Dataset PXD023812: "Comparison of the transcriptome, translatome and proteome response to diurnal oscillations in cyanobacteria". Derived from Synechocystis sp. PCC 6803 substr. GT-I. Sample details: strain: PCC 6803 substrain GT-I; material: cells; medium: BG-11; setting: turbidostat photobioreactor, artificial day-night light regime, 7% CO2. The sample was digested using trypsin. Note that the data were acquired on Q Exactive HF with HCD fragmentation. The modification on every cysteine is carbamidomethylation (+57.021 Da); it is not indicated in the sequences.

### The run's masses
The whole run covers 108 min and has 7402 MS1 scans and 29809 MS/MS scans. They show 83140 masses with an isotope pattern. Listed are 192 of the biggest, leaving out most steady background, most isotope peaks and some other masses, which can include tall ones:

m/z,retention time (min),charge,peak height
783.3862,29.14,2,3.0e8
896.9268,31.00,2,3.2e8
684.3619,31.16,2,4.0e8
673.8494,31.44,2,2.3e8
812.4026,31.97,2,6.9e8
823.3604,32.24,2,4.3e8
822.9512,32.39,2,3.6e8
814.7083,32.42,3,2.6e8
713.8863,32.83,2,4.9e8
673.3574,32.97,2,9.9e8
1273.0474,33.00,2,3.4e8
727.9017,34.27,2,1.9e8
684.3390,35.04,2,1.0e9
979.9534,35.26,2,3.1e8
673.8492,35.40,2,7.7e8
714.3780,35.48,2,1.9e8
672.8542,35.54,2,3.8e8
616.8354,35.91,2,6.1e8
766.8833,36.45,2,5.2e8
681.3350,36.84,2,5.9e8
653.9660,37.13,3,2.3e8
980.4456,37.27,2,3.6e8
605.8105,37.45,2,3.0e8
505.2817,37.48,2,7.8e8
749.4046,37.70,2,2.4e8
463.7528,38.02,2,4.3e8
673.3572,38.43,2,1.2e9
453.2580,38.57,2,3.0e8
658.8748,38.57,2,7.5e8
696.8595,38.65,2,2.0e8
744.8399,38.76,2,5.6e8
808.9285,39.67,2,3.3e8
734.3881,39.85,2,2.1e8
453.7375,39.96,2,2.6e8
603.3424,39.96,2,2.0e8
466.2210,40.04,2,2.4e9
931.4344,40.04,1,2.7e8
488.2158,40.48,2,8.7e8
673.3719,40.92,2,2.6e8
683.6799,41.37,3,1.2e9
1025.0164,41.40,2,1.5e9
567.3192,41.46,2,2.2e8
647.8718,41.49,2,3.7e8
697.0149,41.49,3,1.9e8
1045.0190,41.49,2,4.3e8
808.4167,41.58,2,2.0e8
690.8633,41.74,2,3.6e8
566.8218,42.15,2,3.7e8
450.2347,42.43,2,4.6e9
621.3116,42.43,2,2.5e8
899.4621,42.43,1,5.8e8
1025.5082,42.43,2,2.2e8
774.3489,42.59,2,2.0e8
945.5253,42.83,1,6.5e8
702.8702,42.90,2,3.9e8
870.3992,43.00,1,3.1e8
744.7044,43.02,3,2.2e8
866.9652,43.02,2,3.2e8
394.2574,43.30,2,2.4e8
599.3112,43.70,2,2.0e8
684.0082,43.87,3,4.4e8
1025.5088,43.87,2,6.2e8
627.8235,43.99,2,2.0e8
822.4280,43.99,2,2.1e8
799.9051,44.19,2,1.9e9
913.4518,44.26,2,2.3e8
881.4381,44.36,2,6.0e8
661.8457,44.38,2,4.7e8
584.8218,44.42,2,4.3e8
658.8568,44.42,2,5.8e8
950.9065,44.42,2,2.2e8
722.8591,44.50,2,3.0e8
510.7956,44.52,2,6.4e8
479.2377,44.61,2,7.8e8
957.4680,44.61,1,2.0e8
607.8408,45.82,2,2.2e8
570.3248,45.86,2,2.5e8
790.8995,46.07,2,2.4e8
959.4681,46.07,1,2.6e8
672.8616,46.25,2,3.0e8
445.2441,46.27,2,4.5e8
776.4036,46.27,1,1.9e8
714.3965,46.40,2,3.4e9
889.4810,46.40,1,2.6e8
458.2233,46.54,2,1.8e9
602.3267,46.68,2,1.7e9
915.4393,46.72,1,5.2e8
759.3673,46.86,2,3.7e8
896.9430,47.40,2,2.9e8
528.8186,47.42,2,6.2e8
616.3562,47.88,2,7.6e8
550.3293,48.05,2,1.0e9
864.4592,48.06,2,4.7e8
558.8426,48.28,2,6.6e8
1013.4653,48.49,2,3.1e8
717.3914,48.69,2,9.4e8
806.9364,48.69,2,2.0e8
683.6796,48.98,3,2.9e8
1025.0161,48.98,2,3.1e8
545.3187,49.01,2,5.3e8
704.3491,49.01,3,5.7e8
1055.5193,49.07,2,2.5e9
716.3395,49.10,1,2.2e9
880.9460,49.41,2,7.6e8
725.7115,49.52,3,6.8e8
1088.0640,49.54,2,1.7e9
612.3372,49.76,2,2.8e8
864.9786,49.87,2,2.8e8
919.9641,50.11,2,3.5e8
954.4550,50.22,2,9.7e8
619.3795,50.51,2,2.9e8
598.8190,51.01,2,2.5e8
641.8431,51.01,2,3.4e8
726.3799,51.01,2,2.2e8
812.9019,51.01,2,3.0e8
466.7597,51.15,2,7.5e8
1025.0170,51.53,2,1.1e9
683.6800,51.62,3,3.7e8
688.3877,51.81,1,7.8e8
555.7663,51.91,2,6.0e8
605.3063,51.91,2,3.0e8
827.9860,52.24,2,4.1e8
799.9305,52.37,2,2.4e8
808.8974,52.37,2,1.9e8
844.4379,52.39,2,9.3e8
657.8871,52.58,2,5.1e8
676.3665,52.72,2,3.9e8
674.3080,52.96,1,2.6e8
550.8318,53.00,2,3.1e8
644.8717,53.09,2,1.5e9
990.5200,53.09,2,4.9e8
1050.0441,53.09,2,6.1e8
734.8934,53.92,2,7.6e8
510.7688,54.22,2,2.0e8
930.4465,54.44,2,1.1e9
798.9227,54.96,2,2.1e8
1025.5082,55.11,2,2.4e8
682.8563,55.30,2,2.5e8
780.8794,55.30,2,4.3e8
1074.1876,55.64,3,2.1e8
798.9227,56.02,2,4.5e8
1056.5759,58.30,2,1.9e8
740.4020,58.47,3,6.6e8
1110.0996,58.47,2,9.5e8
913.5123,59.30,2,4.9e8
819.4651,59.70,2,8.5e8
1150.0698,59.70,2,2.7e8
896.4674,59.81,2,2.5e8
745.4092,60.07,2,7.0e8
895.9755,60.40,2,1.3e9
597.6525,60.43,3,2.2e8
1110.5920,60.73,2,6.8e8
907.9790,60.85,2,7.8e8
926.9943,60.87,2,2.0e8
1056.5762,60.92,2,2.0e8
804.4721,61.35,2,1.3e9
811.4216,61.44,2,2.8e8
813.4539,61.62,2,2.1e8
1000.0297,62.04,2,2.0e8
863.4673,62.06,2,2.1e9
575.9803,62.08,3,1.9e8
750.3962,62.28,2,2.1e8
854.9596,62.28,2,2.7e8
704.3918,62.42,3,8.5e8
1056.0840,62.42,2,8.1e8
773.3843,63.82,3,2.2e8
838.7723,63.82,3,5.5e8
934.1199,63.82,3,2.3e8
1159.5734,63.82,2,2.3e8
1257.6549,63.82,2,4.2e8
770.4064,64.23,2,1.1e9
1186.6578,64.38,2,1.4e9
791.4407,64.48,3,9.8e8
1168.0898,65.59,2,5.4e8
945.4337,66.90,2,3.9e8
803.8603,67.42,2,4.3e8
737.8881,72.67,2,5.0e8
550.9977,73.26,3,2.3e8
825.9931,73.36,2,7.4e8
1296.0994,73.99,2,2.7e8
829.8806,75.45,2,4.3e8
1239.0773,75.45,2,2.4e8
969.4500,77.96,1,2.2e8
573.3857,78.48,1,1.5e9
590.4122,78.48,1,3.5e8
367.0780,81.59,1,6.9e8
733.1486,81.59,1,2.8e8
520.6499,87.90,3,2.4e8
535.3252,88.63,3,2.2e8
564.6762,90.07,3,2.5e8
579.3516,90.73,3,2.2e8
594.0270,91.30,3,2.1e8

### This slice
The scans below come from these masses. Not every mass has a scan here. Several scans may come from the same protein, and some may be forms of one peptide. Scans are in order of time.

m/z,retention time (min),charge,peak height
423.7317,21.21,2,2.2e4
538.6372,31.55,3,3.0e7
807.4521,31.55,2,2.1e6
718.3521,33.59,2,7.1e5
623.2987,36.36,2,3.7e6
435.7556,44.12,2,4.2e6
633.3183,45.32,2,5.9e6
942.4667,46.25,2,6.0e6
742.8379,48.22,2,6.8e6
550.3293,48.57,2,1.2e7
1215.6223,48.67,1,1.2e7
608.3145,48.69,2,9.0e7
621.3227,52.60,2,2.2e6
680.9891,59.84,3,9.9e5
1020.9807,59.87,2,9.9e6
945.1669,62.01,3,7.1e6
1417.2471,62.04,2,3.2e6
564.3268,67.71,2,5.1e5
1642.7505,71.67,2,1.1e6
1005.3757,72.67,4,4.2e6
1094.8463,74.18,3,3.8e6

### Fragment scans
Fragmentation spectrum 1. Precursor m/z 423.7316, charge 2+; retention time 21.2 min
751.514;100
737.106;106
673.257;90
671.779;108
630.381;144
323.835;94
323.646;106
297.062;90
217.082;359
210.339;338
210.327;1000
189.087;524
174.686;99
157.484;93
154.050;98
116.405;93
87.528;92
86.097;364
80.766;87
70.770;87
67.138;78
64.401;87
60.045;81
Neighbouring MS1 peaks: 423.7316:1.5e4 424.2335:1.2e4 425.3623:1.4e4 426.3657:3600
Candidate peptides:
1. SEILEQK [toss-up]
Source protein: Slr1600 protein (slr1600, P72985), if the peptide is right
Fragment matches:
630.38: y5
217.08: b2
60.05: a1
189.09: a2
86.10: immonium L/I

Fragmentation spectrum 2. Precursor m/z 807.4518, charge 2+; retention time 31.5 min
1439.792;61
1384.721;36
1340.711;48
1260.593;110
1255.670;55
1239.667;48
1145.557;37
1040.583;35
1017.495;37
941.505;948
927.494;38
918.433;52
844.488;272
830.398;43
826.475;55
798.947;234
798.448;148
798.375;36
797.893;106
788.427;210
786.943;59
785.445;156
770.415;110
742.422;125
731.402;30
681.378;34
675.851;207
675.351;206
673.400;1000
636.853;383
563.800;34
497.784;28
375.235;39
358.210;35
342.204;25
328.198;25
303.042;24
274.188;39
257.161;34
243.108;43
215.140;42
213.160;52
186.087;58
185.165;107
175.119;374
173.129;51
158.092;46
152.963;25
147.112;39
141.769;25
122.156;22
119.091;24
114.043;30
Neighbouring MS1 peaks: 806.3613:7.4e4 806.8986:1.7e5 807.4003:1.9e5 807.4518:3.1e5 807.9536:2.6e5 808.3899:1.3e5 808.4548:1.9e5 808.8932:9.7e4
Candidate peptides:
1. VLESQLRN[Deamidated]GQITVR [near certain]
Source protein: Phycobilisome rod-core linker polypeptide CpcG (cpcG, P73093)
Fragment matches:
175.12: y1
274.19: y2
375.24: y3
673.40: y6
788.43: y7
636.85: y11 2+
213.16: b2
342.20: b3
826.48: b7
941.51: b8
563.80: b10 2+
1239.67: b11
1340.71: b12
1439.79: b13
158.09: y1-NH3
257.16: y2-NH3
358.21: y3-NH3
770.42: y7-H2O
927.49: y8-NH3
1040.58: y9-NH3
1255.67: y11-NH3
1384.72: y12-NH3
185.17: a2
798.45: precursor-H2O 2+
798.95: precursor-NH3 2+
186.09: internal-GQ
215.14: internal-IT

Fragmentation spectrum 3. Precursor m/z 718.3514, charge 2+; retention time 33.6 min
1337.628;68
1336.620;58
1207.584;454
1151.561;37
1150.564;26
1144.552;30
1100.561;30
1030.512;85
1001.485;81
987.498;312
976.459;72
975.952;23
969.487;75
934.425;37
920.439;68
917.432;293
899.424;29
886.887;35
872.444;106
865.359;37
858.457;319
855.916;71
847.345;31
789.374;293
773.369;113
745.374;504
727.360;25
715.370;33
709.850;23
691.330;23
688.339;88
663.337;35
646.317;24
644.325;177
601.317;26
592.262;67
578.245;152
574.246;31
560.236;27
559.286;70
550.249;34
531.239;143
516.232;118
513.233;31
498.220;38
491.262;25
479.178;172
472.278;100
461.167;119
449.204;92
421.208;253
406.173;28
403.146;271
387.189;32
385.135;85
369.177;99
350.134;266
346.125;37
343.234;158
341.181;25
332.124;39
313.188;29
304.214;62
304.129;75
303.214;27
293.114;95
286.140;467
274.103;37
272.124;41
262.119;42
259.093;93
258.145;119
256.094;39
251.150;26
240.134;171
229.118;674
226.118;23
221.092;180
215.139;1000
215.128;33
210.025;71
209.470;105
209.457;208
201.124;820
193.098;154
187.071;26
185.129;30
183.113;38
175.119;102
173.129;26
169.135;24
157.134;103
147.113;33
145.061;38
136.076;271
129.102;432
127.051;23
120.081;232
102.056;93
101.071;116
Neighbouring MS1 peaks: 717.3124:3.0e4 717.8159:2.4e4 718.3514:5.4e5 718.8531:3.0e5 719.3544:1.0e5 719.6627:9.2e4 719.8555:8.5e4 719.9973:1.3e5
Candidate peptides:
1. VEGYEIGSEEKPV [near certain]
Source protein: Phycobilisome rod-core linker polypeptide CpcG (cpcG, P73093)
Fragment matches:
215.14: y2
343.23: y3
472.28: y4
601.32: y5
745.37: y7
858.46: y8
987.50: y9
1150.56: y10
1207.58: y11
1336.62: y12
229.12: b2
286.14: b3
449.20: b4
578.25: b5
691.33: b6
727.36: y7-H2O
969.49: y9-H2O
560.24: b5-H2O
201.12: a2
258.15: a3
421.21: a4
550.25: a5
663.34: a6
127.05: internal-GS-H2O
145.06: internal-GS
187.07: internal-EG
193.10: internal-GY-CO
221.09: internal-GY
256.09: internal-GSE-H2O
259.09: internal-EE
274.10: internal-GSE
293.11: internal-YE
332.12: internal-EGY-H2O
346.13: internal-SEE
350.13: internal-EGY
369.18: internal-EEK-H2O
387.19: internal-EEK
403.15: internal-GSEE
479.18: internal-EGYE
102.06: immonium E
136.08: immonium Y
1151.56: y10 iso1
1337.63: y12 iso1

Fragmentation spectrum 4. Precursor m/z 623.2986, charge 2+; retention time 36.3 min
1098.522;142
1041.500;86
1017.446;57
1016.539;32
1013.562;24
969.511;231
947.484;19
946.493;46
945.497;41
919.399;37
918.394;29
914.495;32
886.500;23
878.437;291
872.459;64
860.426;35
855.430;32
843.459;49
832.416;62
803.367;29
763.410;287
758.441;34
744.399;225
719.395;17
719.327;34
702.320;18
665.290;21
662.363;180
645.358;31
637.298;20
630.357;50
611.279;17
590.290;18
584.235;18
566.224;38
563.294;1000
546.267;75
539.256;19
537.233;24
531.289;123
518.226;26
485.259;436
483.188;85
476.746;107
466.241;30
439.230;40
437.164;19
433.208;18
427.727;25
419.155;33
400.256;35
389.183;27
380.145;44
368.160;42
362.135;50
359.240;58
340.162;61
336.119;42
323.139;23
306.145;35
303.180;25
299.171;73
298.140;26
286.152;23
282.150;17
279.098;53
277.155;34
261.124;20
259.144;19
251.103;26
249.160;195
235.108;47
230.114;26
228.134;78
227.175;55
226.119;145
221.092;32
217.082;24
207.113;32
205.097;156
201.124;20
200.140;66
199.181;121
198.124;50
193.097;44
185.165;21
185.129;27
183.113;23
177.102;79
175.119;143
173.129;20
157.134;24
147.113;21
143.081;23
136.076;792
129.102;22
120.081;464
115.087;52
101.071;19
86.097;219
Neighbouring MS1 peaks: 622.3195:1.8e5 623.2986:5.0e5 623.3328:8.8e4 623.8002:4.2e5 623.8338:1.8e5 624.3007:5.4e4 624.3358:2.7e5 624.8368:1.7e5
Candidate peptides:
1. FGYDTVPYQR [near certain]
Source protein: Phycobilisome rod-core linker polypeptide CpcG (cpcG, P73093) (or a close relative)
Fragment matches:
175.12: y1
303.18: y2
466.24: y3
563.29: y4
662.36: y5
763.41: y6
878.44: y7
1041.50: y8
1098.52: y9
205.10: b2
368.16: b3
483.19: b4
584.24: b5
286.15: y2-NH3
546.27: y4-NH3
860.43: y7-H2O
566.22: b5-H2O
665.29: b6-H2O
177.10: a2
340.16: a3
173.13: internal-TV-CO
183.11: internal-TV-H2O
193.10: internal-GY-CO
201.12: internal-TV
217.08: internal-DT
221.09: internal-GY
251.10: internal-YD-CO
261.12: internal-PY
279.10: internal-YD
336.12: internal-GYD
362.14: internal-YDT-H2O
380.15: internal-YDT
389.18: internal-PYQ
437.16: internal-GYDT
101.07: immonium Q
120.08: immonium F
136.08: immonium Y

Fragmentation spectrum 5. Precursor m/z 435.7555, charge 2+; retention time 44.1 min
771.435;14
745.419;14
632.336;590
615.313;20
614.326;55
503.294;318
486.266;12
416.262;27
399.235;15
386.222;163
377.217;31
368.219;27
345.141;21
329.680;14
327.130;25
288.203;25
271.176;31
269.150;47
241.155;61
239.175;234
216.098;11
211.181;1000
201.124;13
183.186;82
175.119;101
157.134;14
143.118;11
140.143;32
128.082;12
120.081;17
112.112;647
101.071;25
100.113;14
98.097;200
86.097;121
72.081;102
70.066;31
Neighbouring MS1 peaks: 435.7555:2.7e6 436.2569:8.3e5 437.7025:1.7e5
Candidate peptides:
1. [Delta:H(2)C(2)]-VLESQLR [likely]
Source protein: Phycobilisome rod-core linker polypeptide CpcG (cpcG, P73093), if the peptide is right
Fragment matches:
175.12: y1
288.20: y2
416.26: y3
503.29: y4
632.34: y5
745.42: y6
239.18: b2
368.22: b3
271.18: y2-NH3
399.24: y3-NH3
486.27: y4-NH3
614.33: y5-H2O
615.31: y5-NH3
98.10: a1
211.18: a2
216.10: internal-SQ
327.13: internal-ESQ-H2O
345.14: internal-ESQ
72.08: immonium V
86.10: immonium L/I
101.07: immonium Q

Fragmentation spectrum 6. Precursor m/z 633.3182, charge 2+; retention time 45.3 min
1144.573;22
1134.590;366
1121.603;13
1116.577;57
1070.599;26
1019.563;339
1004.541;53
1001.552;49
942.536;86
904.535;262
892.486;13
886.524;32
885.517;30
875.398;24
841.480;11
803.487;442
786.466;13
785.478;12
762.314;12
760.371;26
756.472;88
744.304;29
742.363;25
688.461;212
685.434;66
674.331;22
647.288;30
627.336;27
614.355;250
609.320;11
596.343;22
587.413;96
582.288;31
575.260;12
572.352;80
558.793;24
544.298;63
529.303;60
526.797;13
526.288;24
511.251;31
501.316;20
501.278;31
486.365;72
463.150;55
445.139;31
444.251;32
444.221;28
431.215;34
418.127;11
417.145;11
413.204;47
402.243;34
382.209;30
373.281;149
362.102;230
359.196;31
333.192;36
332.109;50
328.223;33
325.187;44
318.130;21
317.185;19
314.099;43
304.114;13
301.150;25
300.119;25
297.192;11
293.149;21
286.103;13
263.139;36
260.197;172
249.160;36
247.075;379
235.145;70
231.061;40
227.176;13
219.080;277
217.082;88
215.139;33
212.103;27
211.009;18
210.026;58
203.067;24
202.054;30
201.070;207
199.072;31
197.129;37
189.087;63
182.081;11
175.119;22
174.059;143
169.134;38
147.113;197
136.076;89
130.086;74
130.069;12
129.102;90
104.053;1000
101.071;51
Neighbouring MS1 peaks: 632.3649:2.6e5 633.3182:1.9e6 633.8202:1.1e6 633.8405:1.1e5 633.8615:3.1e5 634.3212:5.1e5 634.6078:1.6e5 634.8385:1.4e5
Candidate peptides:
1. MDDTN[Deamidated]TTLLLK [near certain]
Source protein: Slr1600 protein (slr1600, P72985)
Fragment matches:
147.11: y1
260.20: y2
373.28: y3
486.37: y4
587.41: y5
688.46: y6
803.49: y7
402.24: y7 2+
904.54: y8
1019.56: y9
1134.59: y10
247.08: b2
362.10: b3
463.15: b4
129.10: y1-H2O
130.09: y1-NH3
785.48: y7-H2O
786.47: y7-NH3
886.52: y8-H2O
1001.55: y9-H2O
501.28: y9-H2O 2+
1116.58: y10-H2O
558.79: y10-H2O 2+
445.14: b4-H2O
219.08: a2
189.09: internal-DT-CO
197.13: internal-TL-H2O
199.07: internal-DT-H2O
203.07: internal-DD-CO
215.14: internal-TL
217.08: internal-DT
227.18: internal-LL
231.06: internal-DD
300.12: internal-TN[Deamidated]T-H2O
314.10: internal-DDT-H2O
318.13: internal-TN[Deamidated]T
328.22: internal-TLL
332.11: internal-DDT
431.22: internal-N[Deamidated]TTL
104.05: immonium M

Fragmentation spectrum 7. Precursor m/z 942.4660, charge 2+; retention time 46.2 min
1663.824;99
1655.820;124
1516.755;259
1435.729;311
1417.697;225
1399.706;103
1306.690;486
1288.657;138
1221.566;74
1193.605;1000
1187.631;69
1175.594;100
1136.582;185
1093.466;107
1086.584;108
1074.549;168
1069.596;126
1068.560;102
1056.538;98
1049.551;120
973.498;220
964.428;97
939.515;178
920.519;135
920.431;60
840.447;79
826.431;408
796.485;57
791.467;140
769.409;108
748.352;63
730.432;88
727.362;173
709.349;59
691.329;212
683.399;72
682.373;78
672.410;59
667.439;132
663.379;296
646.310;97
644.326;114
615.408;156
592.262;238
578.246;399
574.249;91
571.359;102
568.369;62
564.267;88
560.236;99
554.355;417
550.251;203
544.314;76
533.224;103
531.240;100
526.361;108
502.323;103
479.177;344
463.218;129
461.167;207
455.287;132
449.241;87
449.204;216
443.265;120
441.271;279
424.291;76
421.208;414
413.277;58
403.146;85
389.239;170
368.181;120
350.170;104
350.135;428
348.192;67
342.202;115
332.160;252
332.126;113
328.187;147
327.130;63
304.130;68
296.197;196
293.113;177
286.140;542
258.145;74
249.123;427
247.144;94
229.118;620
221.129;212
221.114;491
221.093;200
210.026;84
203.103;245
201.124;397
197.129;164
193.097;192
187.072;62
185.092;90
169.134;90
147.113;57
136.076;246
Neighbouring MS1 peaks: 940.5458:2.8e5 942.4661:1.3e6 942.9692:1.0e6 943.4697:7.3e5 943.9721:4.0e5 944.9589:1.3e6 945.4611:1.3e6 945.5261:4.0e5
Compared with scan 3, the neutral mass is about 448.23 Da heavier. Recurring here: that scan's b2, b3, b4, b5 and b6. Shifted by that mass: scan 3's y3 to 791.47 (y7 here), y5 to 1049.55 (y9 here), y7 to 1193.61 (y11 here), y8 to 1306.69 (y12 here), y9 to 1435.73 (y13 here).
Candidate peptides:
1. VEGYEIGSEEKPVVFTT [near certain]
Source protein: Phycobilisome rod-core linker polypeptide CpcG (cpcG, P73093)
Fragment matches:
221.11: y2
368.18: y3
791.47: y7
1049.55: y9
1136.58: y10
1193.61: y11
1306.69: y12
1435.73: y13
1655.82: y15
229.12: b2
286.14: b3
449.20: b4
578.25: b5
691.33: b6
748.35: b7
964.43: b9
1093.47: b10
1221.57: b11
1417.70: b13
709.35: b13 2+
1516.76: b14
1663.82: b15
203.10: y2-H2O
350.17: y3-H2O
449.24: y4-H2O
1175.59: y11-H2O
560.24: b5-H2O
201.12: a2
258.15: a3
421.21: a4
550.25: a5
169.13: internal-PV-CO
187.07: internal-EG
193.10: internal-GY-CO
197.13: internal-PV
221.09: internal-GY
221.13: internal-FT-CO
247.14: internal-VF
249.12: internal-FT
293.11: internal-YE
296.20: internal-PVV
332.13: internal-EGY-H2O
348.19: internal-VFT
350.14: internal-EGY
403.15: internal-GSEE
424.29: internal-KPVV
443.27: internal-PVVF
463.22: internal-GYEI
479.18: internal-EGYE
544.31: internal-PVVFT
136.08: immonium Y

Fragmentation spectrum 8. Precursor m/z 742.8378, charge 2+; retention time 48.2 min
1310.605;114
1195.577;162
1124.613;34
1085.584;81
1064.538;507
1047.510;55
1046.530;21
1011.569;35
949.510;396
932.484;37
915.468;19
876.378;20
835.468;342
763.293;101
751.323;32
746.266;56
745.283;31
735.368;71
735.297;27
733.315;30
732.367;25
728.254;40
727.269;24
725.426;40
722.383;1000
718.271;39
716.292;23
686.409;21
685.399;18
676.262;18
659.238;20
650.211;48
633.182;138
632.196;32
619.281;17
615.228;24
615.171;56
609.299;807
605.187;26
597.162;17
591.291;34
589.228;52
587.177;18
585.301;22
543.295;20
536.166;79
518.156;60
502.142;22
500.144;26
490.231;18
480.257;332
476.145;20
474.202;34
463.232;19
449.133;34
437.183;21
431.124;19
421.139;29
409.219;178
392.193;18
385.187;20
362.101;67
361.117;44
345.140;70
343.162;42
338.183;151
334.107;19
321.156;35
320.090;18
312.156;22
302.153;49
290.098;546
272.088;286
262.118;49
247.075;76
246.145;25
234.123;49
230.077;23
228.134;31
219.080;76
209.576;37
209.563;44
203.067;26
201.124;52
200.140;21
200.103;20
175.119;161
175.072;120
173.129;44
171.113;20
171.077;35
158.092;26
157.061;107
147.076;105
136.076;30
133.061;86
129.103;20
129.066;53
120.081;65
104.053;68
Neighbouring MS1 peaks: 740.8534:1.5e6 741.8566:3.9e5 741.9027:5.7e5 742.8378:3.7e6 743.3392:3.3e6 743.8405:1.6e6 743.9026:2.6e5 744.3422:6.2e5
Candidate peptides:
1. SSDMDNLIEAAYR [near certain]
Source protein: Phycobilisome rod-core linker polypeptide CpcG (cpcG, P73093)
Fragment matches:
175.12: y1
338.18: y2
409.22: y3
480.26: y4
609.30: y5
722.38: y6
835.47: y7
949.51: y8
1064.54: y9
1195.58: y10
1310.61: y11
175.07: b2
290.10: b3
421.14: b4
536.17: b5
650.21: b6
763.29: b7
876.38: b8
158.09: y1-NH3
321.16: y2-NH3
392.19: y3-NH3
463.23: y4-NH3
591.29: y5-H2O
932.48: y8-NH3
1046.53: y9-H2O
1047.51: y9-NH3
157.06: b2-H2O
272.09: b3-H2O
518.16: b5-H2O
632.20: b6-H2O
633.18: b6-NH3
745.28: b7-H2O
746.27: b7-NH3
147.08: a2
735.30: a7
200.14: internal-NL-CO
203.07: internal-SD
219.08: internal-DM-CO
228.13: internal-NL
230.08: internal-DN
247.08: internal-DM
334.11: internal-SDM
343.16: internal-DNL
361.12: internal-MDN
362.10: internal-DMD
449.13: internal-SDMD
474.20: internal-MDNL
476.15: internal-DMDN
104.05: immonium M
136.08: immonium Y

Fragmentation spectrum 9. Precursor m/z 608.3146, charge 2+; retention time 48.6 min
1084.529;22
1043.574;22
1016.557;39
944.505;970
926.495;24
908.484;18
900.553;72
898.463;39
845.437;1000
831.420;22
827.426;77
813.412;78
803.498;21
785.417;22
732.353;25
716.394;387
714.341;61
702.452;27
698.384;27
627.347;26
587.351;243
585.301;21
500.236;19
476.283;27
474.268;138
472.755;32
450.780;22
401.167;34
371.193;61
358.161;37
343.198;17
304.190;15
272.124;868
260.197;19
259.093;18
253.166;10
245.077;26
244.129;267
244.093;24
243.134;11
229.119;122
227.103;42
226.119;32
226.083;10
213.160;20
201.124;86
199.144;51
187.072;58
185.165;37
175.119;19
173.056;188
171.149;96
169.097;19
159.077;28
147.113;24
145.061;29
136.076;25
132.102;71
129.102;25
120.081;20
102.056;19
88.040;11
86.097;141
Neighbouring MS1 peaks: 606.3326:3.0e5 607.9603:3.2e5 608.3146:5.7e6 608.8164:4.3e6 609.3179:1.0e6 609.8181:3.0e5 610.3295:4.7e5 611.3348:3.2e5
Candidate peptides:
1. DGVVEEIRGEL [near certain]
Source protein: Slr1600 protein (slr1600, P72985)
Fragment matches:
132.10: y1
474.27: y4
587.35: y5
716.39: y6
845.44: y7
944.51: y8
472.76: y8 2+
1043.57: y9
173.06: b2
272.12: b3
371.19: b4
500.24: b5
898.46: b8
1084.53: b10
243.13: y2-H2O
698.38: y6-H2O
827.43: y7-H2O
926.50: y8-H2O
88.04: a1
145.06: a2
244.13: a3
343.20: a4
159.08: internal-GE-CO
171.15: internal-VV-CO
187.07: internal-GE
199.14: internal-VV
201.12: internal-VE-CO
229.12: internal-VE
259.09: internal-EE
358.16: internal-VEE
86.10: immonium L/I
102.06: immonium E

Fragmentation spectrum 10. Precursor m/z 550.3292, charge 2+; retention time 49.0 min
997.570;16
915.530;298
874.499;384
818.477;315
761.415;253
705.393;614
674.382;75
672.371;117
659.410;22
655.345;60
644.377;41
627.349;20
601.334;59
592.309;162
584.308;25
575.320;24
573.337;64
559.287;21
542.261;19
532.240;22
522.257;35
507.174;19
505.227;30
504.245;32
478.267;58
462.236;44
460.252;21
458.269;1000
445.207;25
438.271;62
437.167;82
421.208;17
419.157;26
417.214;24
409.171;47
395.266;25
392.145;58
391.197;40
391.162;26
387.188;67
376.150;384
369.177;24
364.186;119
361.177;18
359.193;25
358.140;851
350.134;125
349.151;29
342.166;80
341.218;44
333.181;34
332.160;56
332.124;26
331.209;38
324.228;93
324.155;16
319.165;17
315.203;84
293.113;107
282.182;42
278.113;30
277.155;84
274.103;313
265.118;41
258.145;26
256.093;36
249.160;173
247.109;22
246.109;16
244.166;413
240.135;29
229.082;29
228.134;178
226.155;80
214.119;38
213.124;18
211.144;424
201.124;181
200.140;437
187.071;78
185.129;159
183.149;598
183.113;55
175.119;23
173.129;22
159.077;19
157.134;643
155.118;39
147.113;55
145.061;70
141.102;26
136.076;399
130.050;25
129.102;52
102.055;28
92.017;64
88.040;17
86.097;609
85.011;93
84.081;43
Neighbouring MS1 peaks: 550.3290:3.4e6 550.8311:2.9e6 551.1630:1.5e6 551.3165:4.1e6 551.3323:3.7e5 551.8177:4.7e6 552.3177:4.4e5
Candidate peptides:
1. ALPLLNYAPK [near certain]
Source protein: Phycobilisome rod-core linker polypeptide CpcG (cpcG, P73093)
Fragment matches:
147.11: y1
244.17: y2
315.20: y3
478.27: y4
592.31: y5
705.39: y6
818.48: y7
915.53: y8
458.27: y8 2+
185.13: b2
282.18: b3
395.27: b4
129.10: y1-H2O
226.16: y2-H2O
157.13: a2
324.23: internal-LPL
332.16: internal-YAP
349.15: internal-NYA
391.20: internal-LNY
438.27: internal-PLLN
462.24: internal-LNYA
601.33: internal-PLLNY
672.37: internal-PLLNYA
84.08: immonium K-NH3
86.10: immonium L/I
136.08: immonium Y
Apparently also in the isolation window: NILSTLEGVR (2+), giving y1 175.12, b2 228.13, y3 331.21, b3 341.22, y4 460.25, y5 573.34, y6 674.38, y7 761.42, y8 874.50

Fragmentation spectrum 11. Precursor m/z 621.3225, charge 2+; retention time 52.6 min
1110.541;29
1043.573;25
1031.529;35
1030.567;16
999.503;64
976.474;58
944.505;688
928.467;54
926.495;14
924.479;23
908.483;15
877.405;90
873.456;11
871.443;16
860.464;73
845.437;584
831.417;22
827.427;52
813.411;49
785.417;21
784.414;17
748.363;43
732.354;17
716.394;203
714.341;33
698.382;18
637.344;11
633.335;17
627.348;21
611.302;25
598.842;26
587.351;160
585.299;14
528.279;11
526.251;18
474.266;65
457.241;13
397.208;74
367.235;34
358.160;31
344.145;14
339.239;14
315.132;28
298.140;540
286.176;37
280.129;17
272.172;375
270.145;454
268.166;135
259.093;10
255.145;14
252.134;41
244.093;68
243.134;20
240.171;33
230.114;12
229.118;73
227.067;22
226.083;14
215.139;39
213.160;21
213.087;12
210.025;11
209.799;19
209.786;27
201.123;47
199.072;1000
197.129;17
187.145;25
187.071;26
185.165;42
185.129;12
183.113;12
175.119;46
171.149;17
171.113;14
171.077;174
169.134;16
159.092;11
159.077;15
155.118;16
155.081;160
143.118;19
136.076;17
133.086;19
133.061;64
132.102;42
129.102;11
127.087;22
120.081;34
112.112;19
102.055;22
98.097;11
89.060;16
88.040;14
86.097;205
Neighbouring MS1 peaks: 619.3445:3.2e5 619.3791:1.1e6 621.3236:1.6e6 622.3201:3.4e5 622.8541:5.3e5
Compared with scan 9, this peptide measures about 26.02 Da heavier. The peaks in common include scan 9's y1, y4, y5, y6, y7, y8 and y9. Moved by the same mass: scan 9's b2 to 199.07, b3 to 298.14, b4 to 397.21, b5 to 526.25, b8 to 924.48.
Candidate peptides:
1. [Delta:H(2)C(2)]-DGVVEEIRGEL [very likely]
Source protein: Slr1600 protein (slr1600, P72985)
Fragment matches:
132.10: y1
474.27: y4
587.35: y5
716.39: y6
845.44: y7
944.51: y8
1043.57: y9
199.07: b2
298.14: b3
397.21: b4
526.25: b5
924.48: b8
1110.54: b10
243.13: y2-H2O
457.24: y4-NH3
698.38: y6-H2O
827.43: y7-H2O
926.50: y8-H2O
280.13: b3-H2O
171.08: a2
270.15: a3
159.08: internal-GE-CO
187.07: internal-GE
201.12: internal-VE-CO
229.12: internal-VE
259.09: internal-EE
358.16: internal-VEE
528.28: internal-EEIR
86.10: immonium L/I
88.04: immonium D
102.06: immonium E

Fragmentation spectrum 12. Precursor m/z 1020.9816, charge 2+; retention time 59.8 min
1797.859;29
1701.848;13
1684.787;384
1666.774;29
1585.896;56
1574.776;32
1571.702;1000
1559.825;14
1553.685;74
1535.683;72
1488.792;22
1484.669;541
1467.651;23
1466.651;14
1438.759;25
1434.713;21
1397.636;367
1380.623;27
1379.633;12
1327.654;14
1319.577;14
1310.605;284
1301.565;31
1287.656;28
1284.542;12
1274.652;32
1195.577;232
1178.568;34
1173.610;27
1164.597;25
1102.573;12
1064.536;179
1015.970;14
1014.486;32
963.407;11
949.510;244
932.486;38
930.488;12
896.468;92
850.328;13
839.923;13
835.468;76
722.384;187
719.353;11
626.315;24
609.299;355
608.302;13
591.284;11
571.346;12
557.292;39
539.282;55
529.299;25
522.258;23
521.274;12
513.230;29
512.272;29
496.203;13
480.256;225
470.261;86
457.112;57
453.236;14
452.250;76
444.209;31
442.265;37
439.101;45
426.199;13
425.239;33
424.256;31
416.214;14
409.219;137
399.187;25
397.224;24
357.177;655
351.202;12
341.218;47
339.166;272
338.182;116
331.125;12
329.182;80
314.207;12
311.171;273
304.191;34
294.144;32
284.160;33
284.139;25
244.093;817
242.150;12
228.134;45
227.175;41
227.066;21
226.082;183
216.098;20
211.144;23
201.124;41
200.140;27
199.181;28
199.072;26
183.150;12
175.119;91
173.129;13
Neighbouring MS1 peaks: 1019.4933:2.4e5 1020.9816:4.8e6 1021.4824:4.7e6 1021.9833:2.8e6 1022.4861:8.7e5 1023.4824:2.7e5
Relative to scan 8, the neutral mass is about 556.29 Da heavier. Shared peaks include scan 8's y4, y5, y6, y7, y8, y9, y10 and y11. Shifted by that mass: that scan's b7 to 1319.58 (b12 here).
Candidate peptides:
1. ENILSSSDMDNLIEAAYR [near certain]
Source protein: Phycobilisome rod-core linker polypeptide CpcG (cpcG, P73093)
Fragment matches:
175.12: y1
338.18: y2
409.22: y3
480.26: y4
609.30: y5
722.38: y6
835.47: y7
949.51: y8
1064.54: y9
1195.58: y10
1310.61: y11
1397.64: y12
1484.67: y13
1571.70: y14
1684.79: y15
1797.86: y16
244.09: b2
357.18: b3
470.26: b4
557.29: b5
1319.58: b12
591.28: y5-H2O
932.49: y8-NH3
1379.63: y12-H2O
1466.65: y13-H2O
1467.65: y13-NH3
1553.69: y14-H2O
1666.77: y15-H2O
226.08: b2-H2O
227.07: b2-NH3
339.17: b3-H2O
452.25: b4-H2O
453.24: b4-NH3
539.28: b5-H2O
626.32: b6-H2O
1301.57: b12-H2O
216.10: a2
329.18: a3
442.27: a4
529.30: a5
173.13: internal-LS-CO
199.18: internal-IL-CO
200.14: internal-NI-CO
201.12: internal-LS
227.18: internal-IL
228.13: internal-NI
314.21: internal-ILS
341.22: internal-NIL

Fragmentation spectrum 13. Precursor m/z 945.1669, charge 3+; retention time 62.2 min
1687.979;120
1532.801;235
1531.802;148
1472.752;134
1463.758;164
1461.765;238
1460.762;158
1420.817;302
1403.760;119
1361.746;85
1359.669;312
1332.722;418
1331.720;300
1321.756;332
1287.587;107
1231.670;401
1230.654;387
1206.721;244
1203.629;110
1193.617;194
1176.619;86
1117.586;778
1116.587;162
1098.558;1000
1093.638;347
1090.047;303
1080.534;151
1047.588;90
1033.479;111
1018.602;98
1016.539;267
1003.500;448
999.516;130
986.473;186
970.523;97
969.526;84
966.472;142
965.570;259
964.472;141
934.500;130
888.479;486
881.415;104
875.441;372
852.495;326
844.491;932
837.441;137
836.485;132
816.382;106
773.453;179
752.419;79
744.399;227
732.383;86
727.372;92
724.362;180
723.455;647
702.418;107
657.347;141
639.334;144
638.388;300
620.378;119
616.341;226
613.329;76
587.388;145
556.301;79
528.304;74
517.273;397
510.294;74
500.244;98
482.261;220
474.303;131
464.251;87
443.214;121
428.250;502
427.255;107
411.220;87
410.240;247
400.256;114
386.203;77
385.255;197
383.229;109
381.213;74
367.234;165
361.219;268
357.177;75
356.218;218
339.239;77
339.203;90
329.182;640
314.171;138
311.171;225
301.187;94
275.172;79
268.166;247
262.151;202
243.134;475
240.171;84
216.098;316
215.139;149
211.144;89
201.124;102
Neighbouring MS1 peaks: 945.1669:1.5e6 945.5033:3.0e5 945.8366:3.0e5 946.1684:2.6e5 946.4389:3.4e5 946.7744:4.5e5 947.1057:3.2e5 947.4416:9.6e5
Candidate peptides:
1. QSLVPLPPSVSQQIENIQMQVNQQK [near certain]
Source protein: Slr1600 protein (slr1600, P72985)
Fragment matches:
275.17: y2
517.27: y4
616.34: y5
744.40: y6
875.44: y7
1003.50: y8
1116.59: y9
1359.67: y11
1472.75: y12
1098.56: y19 2+
1203.63: y21 2+
216.10: b2
329.18: b3
428.25: b4
638.39: b6
1018.60: b10
1361.75: b13
386.20: y3-NH3
500.24: y4-NH3
727.37: y6-NH3
986.47: y8-NH3
1090.05: y19-NH3 2+
311.17: b3-H2O
410.24: b4-H2O
411.22: b4-NH3
620.38: b6-H2O
301.19: a3
400.26: a4
357.18: internal-IEN
381.21: internal-PPSV

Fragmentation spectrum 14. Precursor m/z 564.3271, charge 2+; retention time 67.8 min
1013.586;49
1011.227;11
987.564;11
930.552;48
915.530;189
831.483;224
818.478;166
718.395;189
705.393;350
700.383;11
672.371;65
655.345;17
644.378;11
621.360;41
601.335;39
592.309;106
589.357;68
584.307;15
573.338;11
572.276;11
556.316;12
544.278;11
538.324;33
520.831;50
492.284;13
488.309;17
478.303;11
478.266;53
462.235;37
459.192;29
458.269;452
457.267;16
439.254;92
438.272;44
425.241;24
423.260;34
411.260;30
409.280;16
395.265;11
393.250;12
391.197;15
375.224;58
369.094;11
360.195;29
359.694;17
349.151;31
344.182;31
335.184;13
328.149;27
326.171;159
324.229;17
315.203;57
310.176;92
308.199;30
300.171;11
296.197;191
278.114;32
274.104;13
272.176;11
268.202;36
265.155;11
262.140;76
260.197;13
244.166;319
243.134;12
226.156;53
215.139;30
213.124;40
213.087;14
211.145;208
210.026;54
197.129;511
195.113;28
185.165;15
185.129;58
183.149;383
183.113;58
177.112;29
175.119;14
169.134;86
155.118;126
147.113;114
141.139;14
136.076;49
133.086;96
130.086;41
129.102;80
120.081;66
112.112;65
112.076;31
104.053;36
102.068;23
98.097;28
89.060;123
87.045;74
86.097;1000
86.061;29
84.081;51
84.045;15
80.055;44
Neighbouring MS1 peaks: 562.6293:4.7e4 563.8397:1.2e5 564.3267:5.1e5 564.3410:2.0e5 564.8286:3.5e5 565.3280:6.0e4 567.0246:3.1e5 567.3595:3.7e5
Compared with scan 10, the neutral mass is about 28.00 Da heavier. Shared peaks include scan 10's y2, y3, y4, y5, y6, y7, y8 and y8 2+. Shifted by that mass: that scan's b2 to 213.12, b3 to 310.18, b4 to 423.26.
Candidate peptides:
1. [Formyl]-ALPLLNYAPK [very likely]
Source protein: Phycobilisome rod-core linker polypeptide CpcG (cpcG, P73093)
Fragment matches:
147.11: y1
244.17: y2
315.20: y3
478.27: y4
592.31: y5
705.39: y6
818.48: y7
915.53: y8
458.27: y8 2+
213.12: b2
310.18: b3
423.26: b4
129.10: y1-H2O
130.09: y1-NH3
226.16: y2-H2O
195.11: b2-H2O
185.13: a2
395.27: a4
183.15: internal-LP-CO
211.15: internal-LP
278.11: internal-NY
324.23: internal-LPL
349.15: internal-NYA
391.20: internal-LNY
438.27: internal-PLLN
462.24: internal-LNYA
601.34: internal-PLLNY
672.37: internal-PLLNYA
84.08: immonium K-NH3
86.10: immonium L/I
136.08: immonium Y

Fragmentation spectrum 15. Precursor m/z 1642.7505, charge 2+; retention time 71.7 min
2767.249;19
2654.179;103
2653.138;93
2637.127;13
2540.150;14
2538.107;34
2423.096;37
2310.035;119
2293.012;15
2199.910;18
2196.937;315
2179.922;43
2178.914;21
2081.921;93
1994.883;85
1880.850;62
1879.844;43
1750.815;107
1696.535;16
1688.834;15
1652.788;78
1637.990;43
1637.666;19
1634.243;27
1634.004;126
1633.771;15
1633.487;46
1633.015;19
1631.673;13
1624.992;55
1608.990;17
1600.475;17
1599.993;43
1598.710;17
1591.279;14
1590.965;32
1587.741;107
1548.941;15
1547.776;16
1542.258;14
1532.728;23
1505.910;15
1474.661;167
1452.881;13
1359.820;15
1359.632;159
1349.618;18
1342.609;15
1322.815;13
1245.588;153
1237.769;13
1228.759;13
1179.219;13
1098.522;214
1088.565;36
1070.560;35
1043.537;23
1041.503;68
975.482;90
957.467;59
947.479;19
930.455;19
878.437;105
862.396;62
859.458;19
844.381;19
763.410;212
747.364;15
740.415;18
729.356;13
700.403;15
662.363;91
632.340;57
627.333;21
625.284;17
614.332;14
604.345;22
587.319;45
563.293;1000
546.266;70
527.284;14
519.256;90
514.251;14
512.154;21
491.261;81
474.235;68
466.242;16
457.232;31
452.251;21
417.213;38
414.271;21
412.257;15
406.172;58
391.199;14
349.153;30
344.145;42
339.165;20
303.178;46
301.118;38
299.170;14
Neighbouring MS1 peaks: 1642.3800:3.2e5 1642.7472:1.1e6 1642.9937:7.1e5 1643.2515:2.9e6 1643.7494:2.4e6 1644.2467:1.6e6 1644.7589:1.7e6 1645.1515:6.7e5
Compared with scan 4, the neutral mass is about 2038.90 Da heavier. Recurring here: scan 4's y2, y3, y4, y5, y6, y7, y8 and y9.
Candidate peptides:
1. GYQGLIDDLLN[Deamidated]SDEYLN[Deamidated]NFGYDTVPYQR [near certain]
Source protein: Phycobilisome rod-core linker polypeptide CpcG (cpcG, P73093)
Fragment matches:
303.18: y2
466.24: y3
563.29: y4
662.36: y5
763.41: y6
878.44: y7
1041.50: y8
1098.52: y9
1245.59: y10
1359.63: y11
1474.66: y12
1587.74: y13
1750.82: y14
1879.84: y15
1994.88: y16
2081.92: y17
2196.94: y18
2310.04: y19
2423.10: y20
2538.11: y21
2653.14: y22
1532.73: y26 2+
349.15: b3
406.17: b4
519.26: b5
632.34: b6
747.36: b7
862.40: b8
975.48: b9
1088.57: b10
546.27: y4-NH3
1342.61: y11-NH3
2178.91: y18-H2O
2179.92: y18-NH3
2293.01: y19-NH3
614.33: b6-H2O
729.36: b7-H2O
844.38: b8-H2O
957.47: b9-H2O
1070.56: b10-H2O
491.26: a5
604.35: a6
947.48: a9
1634.24: precursor-NH3 2+
299.17: internal-QGL
344.15: internal-IDD
412.26: internal-QGLI
457.23: internal-LIDD
1880.85: y15 iso1

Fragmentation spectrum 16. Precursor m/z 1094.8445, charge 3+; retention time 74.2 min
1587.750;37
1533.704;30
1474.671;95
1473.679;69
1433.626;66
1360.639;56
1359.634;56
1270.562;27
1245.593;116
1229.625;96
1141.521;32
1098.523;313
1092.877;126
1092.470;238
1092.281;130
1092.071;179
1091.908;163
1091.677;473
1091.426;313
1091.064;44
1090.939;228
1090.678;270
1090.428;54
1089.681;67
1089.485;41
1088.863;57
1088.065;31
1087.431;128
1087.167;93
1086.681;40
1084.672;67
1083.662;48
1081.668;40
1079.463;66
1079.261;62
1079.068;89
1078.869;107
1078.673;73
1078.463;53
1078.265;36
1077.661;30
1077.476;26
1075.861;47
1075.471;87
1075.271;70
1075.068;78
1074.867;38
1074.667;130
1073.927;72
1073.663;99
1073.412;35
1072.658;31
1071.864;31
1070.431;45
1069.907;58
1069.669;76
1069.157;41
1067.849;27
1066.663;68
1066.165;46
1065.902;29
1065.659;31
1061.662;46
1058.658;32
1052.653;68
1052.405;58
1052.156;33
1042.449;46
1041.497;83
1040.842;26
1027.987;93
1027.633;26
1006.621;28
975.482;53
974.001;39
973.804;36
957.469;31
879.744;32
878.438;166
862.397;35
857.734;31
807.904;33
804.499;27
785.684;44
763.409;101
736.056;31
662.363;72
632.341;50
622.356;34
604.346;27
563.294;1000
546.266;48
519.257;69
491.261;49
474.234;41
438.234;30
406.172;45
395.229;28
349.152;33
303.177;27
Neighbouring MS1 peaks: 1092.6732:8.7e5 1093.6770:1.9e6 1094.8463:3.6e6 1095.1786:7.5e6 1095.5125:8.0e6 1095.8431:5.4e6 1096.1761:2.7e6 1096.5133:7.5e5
Compared with scan 15, the neutral mass is about 1.97 Da lighter. Recurring here: that scan's y4, y5, y6, y7, y8, y9, y10 and y11.
Candidate peptides:
1. GYQGLIDDLLNSDEYLNNFGYDTVPYQR [near certain]
Source protein: Phycobilisome rod-core linker polypeptide CpcG (cpcG, P73093)
Fragment matches:
303.18: y2
563.29: y4
662.36: y5
763.41: y6
878.44: y7
1041.50: y8
1098.52: y9
1245.59: y10
1359.63: y11
1473.68: y12
349.15: b3
406.17: b4
519.26: b5
632.34: b6
862.40: b8
975.48: b9
1533.70: b14
546.27: y4-NH3
1089.49: y18-NH3 2+
957.47: b9-H2O
491.26: a5
604.35: a6
1360.64: y11 iso1
1474.67: y12 iso1
Apparently also in the isolation window: ILDEMGPLFNVPPVTNIYEVCSEVEAYGK (3+), giving y4 438.23, y9 1042.45, y10 1141.52, b11 1229.63, y11 1270.56, y12 1433.63

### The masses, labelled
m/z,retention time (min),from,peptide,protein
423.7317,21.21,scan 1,SEILEQK (uncertain),"Slr1600 protein (P72985), if the peptide is right"
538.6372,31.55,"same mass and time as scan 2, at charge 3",VLESQLRN[Deamidated]GQITVR,cpcG
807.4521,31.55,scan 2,VLESQLRN[Deamidated]GQITVR,cpcG
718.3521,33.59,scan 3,VEGYEIGSEEKPV,cpcG
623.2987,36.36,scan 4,FGYDTVPYQR,cpcG (or a close relative)
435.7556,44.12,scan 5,[Delta:H(2)C(2)]-VLESQLR (uncertain),"cpcG, if the peptide is right"
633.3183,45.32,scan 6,MDDTN[Deamidated]TTLLLK,Slr1600 protein (P72985)
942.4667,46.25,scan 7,VEGYEIGSEEKPVVFTT,cpcG
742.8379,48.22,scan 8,SSDMDNLIEAAYR,cpcG
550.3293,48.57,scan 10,ALPLLNYAPK,cpcG
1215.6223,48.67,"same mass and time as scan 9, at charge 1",DGVVEEIRGEL,Slr1600 protein (P72985)
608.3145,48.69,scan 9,DGVVEEIRGEL,Slr1600 protein (P72985)
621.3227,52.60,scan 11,[Delta:H(2)C(2)]-DGVVEEIRGEL,Slr1600 protein (P72985)
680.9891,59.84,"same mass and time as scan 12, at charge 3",ENILSSSDMDNLIEAAYR,cpcG
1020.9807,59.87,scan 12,ENILSSSDMDNLIEAAYR,cpcG
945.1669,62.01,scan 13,QSLVPLPPSVSQQIENIQMQVNQQK,Slr1600 protein (P72985)
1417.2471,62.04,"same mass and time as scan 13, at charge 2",QSLVPLPPSVSQQIENIQMQVNQQK,Slr1600 protein (P72985)
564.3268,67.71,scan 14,[Formyl]-ALPLLNYAPK,cpcG
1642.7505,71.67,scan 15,GYQGLIDDLLN[Deamidated]SDEYLN[Deamidated]NFGYDTVPYQR,cpcG
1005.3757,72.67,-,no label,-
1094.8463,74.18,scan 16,GYQGLIDDLLNSDEYLNNFGYDTVPYQR,cpcG

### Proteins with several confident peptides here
- Scans 2, 3, 4, 7, 8, 10, 12, 14, 15 and 16: 8 peptides of Phycobilisome rod-core linker polypeptide CpcG (cpcG, P73093). These scans cover residues 2-11, 17-51, 65-78 and 133-160 of its 249 residues. 1 of the peptides could also come from a close relative. Scan 5 may belong here too.
- Scans 6, 9, 11 and 13: 3 peptides of Slr1600 protein (slr1600, P72985). These scans cover residues 1-11, 60-84 and 139-149 of its 149 residues. Scan 1 may belong here too.